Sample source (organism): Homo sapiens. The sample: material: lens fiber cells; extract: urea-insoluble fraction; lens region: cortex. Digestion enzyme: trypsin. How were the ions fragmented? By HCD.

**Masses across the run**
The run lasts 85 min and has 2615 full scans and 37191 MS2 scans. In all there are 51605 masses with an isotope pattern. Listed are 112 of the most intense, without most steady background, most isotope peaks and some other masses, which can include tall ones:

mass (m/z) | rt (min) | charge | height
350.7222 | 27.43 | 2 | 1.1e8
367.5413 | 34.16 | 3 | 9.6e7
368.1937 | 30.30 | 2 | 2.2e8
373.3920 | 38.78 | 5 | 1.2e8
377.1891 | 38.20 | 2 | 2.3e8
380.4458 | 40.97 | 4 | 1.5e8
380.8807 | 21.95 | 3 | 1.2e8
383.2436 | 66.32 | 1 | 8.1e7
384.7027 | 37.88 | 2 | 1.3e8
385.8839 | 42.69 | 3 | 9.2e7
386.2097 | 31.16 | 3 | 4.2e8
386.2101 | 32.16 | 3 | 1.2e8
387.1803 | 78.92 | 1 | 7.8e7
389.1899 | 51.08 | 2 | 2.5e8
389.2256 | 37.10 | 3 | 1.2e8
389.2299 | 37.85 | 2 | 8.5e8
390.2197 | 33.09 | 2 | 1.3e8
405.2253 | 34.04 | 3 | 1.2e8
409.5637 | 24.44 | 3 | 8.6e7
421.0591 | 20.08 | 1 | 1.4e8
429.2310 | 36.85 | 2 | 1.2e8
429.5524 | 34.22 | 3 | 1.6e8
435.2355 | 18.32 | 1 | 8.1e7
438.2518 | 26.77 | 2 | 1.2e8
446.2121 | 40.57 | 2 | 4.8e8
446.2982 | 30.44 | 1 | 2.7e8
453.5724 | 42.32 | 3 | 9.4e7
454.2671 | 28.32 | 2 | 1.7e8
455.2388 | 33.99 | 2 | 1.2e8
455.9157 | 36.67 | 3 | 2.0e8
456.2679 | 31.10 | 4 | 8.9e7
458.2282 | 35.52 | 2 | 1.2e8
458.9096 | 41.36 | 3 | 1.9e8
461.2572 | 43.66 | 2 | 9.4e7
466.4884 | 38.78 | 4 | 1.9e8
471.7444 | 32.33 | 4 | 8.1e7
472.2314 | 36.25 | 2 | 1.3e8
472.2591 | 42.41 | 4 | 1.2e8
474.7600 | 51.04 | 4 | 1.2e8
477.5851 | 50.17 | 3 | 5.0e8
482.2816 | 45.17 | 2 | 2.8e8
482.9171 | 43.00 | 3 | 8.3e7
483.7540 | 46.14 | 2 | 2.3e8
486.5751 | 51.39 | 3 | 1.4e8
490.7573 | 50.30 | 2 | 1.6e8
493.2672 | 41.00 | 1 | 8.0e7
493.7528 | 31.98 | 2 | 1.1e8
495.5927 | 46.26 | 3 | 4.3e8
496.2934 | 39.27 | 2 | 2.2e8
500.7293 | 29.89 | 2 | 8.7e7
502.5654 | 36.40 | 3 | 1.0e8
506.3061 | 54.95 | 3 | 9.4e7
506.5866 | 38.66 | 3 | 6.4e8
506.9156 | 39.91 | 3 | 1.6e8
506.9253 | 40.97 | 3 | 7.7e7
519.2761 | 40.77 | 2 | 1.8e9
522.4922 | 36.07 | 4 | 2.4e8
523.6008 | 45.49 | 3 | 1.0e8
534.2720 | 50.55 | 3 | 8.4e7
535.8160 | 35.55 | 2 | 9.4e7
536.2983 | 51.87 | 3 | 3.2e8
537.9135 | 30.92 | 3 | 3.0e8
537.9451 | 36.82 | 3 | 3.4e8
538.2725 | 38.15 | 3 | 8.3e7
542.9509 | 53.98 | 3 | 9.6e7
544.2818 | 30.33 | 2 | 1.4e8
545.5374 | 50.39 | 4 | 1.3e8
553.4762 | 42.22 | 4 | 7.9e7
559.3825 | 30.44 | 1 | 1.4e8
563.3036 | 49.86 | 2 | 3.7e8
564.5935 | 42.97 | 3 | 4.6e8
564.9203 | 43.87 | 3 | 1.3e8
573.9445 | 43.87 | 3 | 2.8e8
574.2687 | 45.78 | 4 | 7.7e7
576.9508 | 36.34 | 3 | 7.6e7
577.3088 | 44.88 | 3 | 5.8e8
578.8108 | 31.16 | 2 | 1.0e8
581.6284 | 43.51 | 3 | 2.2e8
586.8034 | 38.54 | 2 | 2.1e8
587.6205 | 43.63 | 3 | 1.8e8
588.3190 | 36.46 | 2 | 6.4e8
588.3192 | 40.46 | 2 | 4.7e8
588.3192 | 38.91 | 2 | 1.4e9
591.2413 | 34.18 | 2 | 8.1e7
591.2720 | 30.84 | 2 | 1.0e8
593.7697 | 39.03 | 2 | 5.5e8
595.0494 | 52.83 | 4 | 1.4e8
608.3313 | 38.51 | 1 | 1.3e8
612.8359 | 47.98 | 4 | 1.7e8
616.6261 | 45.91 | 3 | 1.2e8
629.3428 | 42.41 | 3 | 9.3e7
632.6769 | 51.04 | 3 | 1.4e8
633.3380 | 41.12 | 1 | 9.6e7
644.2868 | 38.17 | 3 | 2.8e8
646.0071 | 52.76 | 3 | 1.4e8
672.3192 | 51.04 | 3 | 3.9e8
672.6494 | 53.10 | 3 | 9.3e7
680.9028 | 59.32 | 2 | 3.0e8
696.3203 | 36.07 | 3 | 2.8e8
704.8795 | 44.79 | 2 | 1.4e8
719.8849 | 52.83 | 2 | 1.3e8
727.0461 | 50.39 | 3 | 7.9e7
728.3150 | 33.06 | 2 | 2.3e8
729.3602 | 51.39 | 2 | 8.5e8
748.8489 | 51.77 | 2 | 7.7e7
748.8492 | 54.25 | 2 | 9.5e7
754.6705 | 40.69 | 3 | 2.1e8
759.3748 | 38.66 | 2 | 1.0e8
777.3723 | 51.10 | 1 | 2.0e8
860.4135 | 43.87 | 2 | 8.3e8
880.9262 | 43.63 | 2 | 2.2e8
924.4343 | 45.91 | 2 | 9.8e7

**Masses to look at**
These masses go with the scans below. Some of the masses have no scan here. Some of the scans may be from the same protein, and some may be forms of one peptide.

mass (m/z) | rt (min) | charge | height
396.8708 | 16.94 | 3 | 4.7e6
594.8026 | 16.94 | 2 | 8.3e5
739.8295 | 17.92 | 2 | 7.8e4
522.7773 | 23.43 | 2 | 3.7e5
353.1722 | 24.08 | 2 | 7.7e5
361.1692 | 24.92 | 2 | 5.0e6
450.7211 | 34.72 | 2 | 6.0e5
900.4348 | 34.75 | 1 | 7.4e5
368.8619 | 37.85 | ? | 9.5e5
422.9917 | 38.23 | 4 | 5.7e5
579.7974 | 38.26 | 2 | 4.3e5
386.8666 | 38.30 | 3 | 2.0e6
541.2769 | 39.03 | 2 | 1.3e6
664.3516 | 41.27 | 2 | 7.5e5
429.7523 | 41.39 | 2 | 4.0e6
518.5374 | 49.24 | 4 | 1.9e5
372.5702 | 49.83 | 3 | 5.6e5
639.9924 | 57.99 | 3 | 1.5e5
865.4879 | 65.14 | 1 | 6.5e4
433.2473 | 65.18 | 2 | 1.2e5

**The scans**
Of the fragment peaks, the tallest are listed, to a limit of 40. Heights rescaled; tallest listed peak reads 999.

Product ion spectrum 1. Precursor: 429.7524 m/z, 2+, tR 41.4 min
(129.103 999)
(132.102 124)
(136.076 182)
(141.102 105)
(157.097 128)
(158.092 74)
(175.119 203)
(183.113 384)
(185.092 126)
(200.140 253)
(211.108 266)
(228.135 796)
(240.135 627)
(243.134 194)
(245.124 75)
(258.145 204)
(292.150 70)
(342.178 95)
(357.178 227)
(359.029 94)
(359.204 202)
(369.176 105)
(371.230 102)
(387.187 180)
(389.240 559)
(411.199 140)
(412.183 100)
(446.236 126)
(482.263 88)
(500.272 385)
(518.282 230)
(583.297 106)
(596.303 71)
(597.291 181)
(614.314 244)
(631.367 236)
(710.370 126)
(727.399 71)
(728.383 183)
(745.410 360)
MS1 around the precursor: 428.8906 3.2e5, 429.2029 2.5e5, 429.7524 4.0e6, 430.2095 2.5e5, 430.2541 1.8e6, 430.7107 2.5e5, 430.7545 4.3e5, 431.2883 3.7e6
Candidates, best first:
* INLQ(deam)KEI (98%)
Source protein: Caveolin-1 (CAV1, Q03135) (or a close relative)
Fragment assignments:
mz,ion
228.135,b2
389.240,y3
500.272,y4-H2O
745.410,y6
211.108,b2-NH3
200.140,a2
631.367,y5
518.282,y4
357.178,int NLQ(deam)
258.145,int Q(deam)K
243.134,y2-H2O
728.383,y6-NH3
387.187,int Q(deam)KE
710.370,b6-NH3
132.102,y1
369.176,int Q(deam)KE-H2O
371.230,y3-H2O
727.399,b6

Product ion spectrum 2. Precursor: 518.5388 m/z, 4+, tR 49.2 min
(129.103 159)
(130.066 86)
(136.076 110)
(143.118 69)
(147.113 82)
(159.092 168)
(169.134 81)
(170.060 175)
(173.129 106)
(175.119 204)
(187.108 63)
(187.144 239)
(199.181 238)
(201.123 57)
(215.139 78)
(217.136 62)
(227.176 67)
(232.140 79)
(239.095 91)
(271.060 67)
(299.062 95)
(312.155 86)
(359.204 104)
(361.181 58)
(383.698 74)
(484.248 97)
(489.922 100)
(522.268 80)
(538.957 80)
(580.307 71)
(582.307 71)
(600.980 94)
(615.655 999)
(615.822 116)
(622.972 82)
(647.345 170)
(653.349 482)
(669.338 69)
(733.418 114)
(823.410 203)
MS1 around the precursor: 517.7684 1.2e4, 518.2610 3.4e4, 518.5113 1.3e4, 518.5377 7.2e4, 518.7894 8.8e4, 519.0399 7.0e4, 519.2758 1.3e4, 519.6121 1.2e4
Candidates, best first:
* LLTEREVAALRSQ(deam)LEEGR (65%)
* LLTEREVAALRSQLEEGR at M+1 (10%)
Source protein: Filensin (BFSP1, Q12934), if the peptide is right
Fragment assignments (top candidate):
mz,ion
615.655,y16+++
653.349,y17+++
187.144,int LT-CO
199.181,a2
175.119,y1
615.822,y11++
538.957,y14+++
232.140,y2
215.139,int LT
580.307,y10++
227.176,b2
361.181,y3

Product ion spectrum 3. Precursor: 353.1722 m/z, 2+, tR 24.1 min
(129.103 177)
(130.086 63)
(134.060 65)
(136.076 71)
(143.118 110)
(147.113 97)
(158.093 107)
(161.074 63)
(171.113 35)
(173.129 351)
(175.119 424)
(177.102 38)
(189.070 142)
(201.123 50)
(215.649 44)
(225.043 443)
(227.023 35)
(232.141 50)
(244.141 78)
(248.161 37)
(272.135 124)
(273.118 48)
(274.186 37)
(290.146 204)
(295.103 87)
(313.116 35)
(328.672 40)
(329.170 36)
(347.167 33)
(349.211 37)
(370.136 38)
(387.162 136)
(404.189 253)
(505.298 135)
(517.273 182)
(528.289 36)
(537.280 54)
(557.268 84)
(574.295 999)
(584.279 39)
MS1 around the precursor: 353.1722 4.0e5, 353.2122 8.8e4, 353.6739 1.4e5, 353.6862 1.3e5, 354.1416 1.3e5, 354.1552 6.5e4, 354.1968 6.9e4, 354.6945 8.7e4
Candidates, best first:
* MGLGN(deam)GR (95%)
Source protein: Golgi membrane protein 1 (GOLM1, Q8NBJ4)
Fragment assignments:
mz,ion
574.295,y6
175.119,y1
404.189,y4
517.273,y5
189.070,b2
387.162,y4-NH3
143.118,int GL-CO
158.093,y1-NH3
557.268,y6-NH3
161.074,a2
232.141,y2
171.113,int GL
347.167,y3

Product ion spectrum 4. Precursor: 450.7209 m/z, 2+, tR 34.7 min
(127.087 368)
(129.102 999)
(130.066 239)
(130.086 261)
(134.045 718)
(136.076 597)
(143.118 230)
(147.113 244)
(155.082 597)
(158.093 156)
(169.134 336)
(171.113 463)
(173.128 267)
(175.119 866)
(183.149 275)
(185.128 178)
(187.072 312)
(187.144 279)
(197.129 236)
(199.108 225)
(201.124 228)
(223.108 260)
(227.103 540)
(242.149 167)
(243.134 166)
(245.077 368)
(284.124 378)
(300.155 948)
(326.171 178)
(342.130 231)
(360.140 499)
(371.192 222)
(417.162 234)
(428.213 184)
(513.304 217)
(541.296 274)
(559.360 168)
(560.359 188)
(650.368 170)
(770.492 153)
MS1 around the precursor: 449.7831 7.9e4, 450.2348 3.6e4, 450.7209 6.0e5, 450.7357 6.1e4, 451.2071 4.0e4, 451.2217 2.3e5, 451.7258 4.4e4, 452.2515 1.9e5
Candidates, best first:
* LGELAGPED (98%)
Source protein: Filensin (BFSP1, Q12934)
Fragment assignments:
mz,ion
300.155,b3
134.045,y1
360.140,y3
171.113,b2
284.124,int GPE
245.077,y2-H2O
541.296,b6
417.162,y4
342.130,y3-H2O
143.118,a2
371.192,int GELA
513.304,a6
242.149,int LAG

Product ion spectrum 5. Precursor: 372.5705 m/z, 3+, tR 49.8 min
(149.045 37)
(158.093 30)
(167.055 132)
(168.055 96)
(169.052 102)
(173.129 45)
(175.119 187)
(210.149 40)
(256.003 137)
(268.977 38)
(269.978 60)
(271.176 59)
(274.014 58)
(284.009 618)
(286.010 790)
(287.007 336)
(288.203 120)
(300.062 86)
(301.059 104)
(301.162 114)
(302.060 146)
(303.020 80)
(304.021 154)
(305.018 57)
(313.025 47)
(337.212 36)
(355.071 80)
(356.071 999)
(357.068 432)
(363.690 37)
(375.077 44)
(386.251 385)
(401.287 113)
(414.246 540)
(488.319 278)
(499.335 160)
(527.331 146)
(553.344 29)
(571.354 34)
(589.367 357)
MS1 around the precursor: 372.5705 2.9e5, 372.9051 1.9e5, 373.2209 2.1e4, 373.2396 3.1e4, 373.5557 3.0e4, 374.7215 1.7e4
Candidates, best first:
* RGSLITSLLR (99%)
Source protein: Quinone oxidoreductase PIG3 (TP53I3, Q53FA7)
Fragment assignments:
mz,ion
414.246,b4
386.251,a4
589.367,y5
488.319,y4
175.119,y1
499.335,a5
527.331,b5
288.203,y2
301.162,b3
401.287,y3
271.176,y2-NH3
571.354,y5-H2O
158.093,y1-NH3

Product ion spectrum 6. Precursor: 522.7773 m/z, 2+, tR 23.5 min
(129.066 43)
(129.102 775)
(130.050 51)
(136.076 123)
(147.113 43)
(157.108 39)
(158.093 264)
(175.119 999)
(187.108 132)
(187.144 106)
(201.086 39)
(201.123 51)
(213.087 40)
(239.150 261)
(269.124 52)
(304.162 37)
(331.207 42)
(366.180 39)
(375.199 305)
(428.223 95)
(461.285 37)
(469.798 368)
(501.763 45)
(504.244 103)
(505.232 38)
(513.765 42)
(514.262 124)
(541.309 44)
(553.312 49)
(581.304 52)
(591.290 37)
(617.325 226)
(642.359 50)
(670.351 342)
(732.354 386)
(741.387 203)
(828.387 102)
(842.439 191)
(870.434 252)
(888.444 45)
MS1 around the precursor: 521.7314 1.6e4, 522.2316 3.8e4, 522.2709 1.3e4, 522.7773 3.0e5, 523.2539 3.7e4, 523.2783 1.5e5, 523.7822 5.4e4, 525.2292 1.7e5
Candidates, best first:
* (cam)-VRDLEAER (75%)
Source protein: Filensin (BFSP1, Q12934), if the peptide is right
Fragment assignments:
mz,ion
175.119,y1
129.102,a1
732.354,y6
670.351,b5
375.199,y3
158.093,y1-NH3
870.434,b7
617.325,y5
741.387,b6
842.439,a7
514.262,precursor-NH3++
504.244,y4
428.223,b3
642.359,a5
888.444,y7
541.309,b4
513.765,precursor-H2O++
201.086,int EA
157.108,y1-H2O
304.162,y2

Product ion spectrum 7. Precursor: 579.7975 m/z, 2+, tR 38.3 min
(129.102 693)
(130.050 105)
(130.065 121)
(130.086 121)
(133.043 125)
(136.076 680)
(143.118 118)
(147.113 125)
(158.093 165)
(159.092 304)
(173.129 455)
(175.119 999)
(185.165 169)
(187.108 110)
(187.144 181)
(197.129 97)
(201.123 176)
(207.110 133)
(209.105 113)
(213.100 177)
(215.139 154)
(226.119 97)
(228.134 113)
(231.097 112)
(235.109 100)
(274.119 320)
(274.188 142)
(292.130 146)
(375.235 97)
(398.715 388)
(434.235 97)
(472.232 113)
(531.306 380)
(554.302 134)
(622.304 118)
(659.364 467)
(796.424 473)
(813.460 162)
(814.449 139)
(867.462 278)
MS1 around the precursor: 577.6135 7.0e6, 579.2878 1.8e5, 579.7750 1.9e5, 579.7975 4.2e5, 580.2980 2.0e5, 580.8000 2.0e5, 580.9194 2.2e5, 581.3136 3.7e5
Candidates, best first:
* GSFAHQGLWR (99%)
Source protein: Lens fiber membrane intrinsic protein (LIM2, P55344)
Fragment assignments:
mz,ion
175.119,y1
796.424,y6
659.364,y5
398.715,y6++
531.306,y4
274.119,b3-H2O
159.092,immonium W
867.462,y7
158.093,y1-NH3
292.130,b3
209.105,int AH
235.109,int SF
434.235,y7++

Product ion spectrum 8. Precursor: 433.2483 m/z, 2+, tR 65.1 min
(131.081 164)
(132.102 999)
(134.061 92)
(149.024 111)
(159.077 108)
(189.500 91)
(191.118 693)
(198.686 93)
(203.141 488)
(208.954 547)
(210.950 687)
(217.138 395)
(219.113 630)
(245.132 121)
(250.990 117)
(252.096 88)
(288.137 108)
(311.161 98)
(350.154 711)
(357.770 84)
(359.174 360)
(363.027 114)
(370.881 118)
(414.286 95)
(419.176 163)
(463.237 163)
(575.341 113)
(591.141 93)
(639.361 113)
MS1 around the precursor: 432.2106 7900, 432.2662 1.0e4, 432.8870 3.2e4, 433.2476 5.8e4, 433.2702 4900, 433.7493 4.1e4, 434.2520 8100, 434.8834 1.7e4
Candidates, best first:
* AFMILSAL (98%)
Source protein: Lens fiber membrane intrinsic protein (LIM2, P55344)
Fragment assignments:
mz,ion
132.102,y1
350.154,b3
191.118,a2
219.113,b2
203.141,y2
217.138,int MI-CO
131.081,int SA-CO
463.237,b4
245.132,int MI
159.077,int SA

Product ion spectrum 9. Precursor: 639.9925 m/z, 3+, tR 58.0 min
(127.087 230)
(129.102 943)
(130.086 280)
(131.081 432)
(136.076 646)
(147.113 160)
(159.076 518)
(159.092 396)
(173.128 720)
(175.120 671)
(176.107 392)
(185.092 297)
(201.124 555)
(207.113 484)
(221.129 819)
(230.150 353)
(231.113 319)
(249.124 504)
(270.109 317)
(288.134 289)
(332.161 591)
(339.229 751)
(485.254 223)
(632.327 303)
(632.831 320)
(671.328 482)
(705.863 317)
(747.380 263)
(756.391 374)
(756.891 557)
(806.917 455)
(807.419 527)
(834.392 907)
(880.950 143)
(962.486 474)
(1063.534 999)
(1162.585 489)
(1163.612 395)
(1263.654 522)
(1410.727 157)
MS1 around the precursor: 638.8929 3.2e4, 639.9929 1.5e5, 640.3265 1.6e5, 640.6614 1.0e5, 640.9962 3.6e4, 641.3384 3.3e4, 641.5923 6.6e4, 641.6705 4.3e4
Candidates, best first:
* ASFTTFTVTKYWFYR (99%)
Source protein: Caveolin-1 (CAV1, Q03135)
Fragment assignments:
mz,ion
1063.534,y7
834.392,y5
221.129,int FT-CO
173.128,int TV-CO
175.120,y1
136.076,immonium Y
756.891,y11++ M+1
201.124,int TV
807.419,y12++ M+1
1263.654,y9
159.076,b2
249.124,int FT
1162.585,y8
671.328,y4
962.486,y6
806.917,y12++
131.081,a2
159.092,immonium W
756.391,y11++
230.150,int TK
632.831,y9++ M+1
231.113,int FT-H2O
705.863,y10++
632.327,y9++
288.134,b3-H2O
747.380,y11-H2O++
485.254,y3
1410.727,y10

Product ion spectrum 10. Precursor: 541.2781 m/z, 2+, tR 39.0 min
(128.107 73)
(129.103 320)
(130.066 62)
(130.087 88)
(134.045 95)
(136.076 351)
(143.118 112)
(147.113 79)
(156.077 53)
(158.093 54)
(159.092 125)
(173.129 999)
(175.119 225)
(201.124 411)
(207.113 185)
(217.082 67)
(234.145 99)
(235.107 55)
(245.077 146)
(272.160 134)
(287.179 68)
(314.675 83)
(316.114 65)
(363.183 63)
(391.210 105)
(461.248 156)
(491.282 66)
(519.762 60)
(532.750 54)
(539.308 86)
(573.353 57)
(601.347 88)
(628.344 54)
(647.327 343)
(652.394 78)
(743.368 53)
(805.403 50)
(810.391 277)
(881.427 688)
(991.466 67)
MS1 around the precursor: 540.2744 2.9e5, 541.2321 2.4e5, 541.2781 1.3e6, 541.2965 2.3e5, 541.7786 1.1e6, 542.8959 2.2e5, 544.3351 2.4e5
Candidates, best first:
* SIAYWNATR (99%)
Source protein: Lens fiber membrane intrinsic protein (LIM2, P55344)
Fragment assignments:
mz,ion
173.129,a2
881.427,y7
201.124,b2
136.076,immonium Y
647.327,y5
810.391,y6
175.119,y1
207.113,int AY-CO
461.248,y4
272.160,b3
159.092,immonium W
235.107,int AY
158.093,y1-NH3

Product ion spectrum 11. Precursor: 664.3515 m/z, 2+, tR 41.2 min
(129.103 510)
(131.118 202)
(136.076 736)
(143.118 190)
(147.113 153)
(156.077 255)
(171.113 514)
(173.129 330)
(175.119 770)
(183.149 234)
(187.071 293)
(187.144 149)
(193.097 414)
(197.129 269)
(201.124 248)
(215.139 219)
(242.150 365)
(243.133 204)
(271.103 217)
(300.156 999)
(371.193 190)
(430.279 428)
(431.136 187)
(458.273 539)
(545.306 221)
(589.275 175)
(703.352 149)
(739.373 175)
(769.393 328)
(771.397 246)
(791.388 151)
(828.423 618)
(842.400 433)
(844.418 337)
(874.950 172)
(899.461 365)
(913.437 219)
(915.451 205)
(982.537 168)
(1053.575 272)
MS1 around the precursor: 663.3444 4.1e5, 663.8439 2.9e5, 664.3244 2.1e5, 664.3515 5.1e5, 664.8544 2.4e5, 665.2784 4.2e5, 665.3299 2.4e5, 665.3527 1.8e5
Candidates, best first: unknown

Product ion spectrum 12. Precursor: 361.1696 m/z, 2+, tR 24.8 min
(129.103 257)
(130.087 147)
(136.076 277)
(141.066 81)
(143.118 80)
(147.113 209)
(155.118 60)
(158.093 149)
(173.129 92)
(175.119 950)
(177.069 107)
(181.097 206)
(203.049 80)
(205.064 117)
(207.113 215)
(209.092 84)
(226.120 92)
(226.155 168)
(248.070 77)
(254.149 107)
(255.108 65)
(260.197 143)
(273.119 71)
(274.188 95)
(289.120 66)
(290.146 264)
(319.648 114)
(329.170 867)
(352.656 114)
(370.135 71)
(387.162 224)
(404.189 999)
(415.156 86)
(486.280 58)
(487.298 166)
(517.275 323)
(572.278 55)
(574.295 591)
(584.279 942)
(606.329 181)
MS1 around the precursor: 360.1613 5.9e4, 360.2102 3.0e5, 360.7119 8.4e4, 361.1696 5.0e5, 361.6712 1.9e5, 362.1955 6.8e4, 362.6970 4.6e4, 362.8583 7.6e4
Candidates, best first:
* M(ox)GASSPR (45%)
* M(ox)GLGN(deam)GR (5%)
Source protein: Complement receptor type 1 (CR1, P17927), if the peptide is right
Fragment assignments (top candidate):
mz,ion
175.119,y1
329.170,precursor-CH4SO++
574.295,y6
517.275,y5
158.093,y1-NH3
205.064,b2
352.656,precursor-NH3++
177.069,a2
141.066,b2-CH4SO

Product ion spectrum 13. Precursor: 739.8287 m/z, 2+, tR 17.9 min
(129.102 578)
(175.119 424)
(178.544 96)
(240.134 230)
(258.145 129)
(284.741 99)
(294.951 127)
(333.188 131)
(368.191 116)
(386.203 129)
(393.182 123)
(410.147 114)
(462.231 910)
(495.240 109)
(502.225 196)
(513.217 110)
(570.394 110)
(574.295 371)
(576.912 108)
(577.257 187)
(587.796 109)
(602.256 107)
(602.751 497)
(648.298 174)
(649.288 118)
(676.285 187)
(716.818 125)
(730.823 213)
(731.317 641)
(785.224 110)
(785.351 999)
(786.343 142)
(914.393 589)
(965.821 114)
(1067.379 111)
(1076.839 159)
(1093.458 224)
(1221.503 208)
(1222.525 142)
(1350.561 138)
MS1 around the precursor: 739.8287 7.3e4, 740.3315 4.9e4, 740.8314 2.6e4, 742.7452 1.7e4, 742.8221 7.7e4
Candidates, best first: unknown

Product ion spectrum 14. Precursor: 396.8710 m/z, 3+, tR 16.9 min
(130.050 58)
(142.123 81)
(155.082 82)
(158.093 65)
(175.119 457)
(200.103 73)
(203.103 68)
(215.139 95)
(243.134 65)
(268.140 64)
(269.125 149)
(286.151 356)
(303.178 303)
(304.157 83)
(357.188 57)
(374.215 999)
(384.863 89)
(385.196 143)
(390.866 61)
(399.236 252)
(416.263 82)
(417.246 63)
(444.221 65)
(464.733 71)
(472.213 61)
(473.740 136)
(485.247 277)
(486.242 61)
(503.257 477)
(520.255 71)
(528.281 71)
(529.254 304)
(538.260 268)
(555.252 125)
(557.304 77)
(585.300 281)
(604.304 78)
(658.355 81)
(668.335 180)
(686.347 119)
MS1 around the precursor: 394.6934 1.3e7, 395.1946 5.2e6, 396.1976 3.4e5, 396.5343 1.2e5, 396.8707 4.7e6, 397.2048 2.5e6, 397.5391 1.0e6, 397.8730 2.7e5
Candidates, best first:
* LERQ(deam)GTEAQR (98%)
Source protein: Filensin (BFSP1, Q12934)
Fragment assignments:
mz,ion
374.215,y3
503.257,y4
175.119,y1
286.151,y2-NH3
529.254,y9-H2O++
303.178,y2
585.300,b5
485.247,y4-H2O
538.260,y9++
399.236,b3
668.335,b6-H2O
473.740,y8++
686.347,b6
215.139,a2
658.355,a6
604.304,y5
557.304,a5
200.103,int AQ
528.281,b4
464.733,y8-H2O++
158.093,y1-NH3
243.134,b2
444.221,int RQ(deam)GT
390.866,precursor-H2O+++
472.213,int ERQ(deam)G
357.188,y3-NH3

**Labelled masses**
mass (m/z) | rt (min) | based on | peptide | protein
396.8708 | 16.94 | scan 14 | LERQ(deam)GTEAQR | BFSP1
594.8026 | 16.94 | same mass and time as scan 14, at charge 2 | LERQ(deam)GTEAQR | BFSP1
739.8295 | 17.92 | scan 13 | unknown | -
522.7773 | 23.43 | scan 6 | (cam)-VRDLEAER (uncertain) | BFSP1, if the peptide is right
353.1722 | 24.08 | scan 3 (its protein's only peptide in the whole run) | MGLGN(deam)GR | GOLM1 (rests on one peptide)
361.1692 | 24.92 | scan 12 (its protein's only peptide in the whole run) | M(ox)GASSPR (only a guess) | CR1, if the peptide is right (rests on one peptide)
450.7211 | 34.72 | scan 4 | LGELAGPED | BFSP1
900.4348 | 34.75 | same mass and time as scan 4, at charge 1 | LGELAGPED | BFSP1
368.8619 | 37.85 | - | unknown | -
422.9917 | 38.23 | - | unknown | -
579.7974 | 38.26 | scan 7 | GSFAHQGLWR | LIM2
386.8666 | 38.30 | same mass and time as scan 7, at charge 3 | GSFAHQGLWR | LIM2
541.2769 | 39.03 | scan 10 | SIAYWNATR | LIM2
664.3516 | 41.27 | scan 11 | unknown | -
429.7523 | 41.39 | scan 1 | INLQ(deam)KEI | CAV1 (or a close relative)
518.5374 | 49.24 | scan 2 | LLTEREVAALRSQ(deam)LEEGR (uncertain) | BFSP1, if the peptide is right
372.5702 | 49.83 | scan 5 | RGSLITSLLR | TP53I3
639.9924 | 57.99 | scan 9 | ASFTTFTVTKYWFYR | CAV1
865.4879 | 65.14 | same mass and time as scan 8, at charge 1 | AFMILSAL | LIM2
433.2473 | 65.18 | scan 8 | AFMILSAL | LIM2

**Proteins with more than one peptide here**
- Scans 1 and 9: 2 peptides of Caveolin-1 (CAV1, Q03135). These scans cover residues 87-101 and 172-178 of its 178 residues. 1 of the peptides could also come from a close relative.
- Scans 4 and 14: 2 peptides of Filensin (BFSP1, Q12934). These scans cover residues 78-86 and 109-118 of its 665 residues. Scans 2 and 6 may belong here too.
- Scans 7, 8 and 10: 3 peptides of Lens fiber membrane intrinsic protein (LIM2, P55344). These scans cover residues 35-44 and 57-73 of its 173 residues.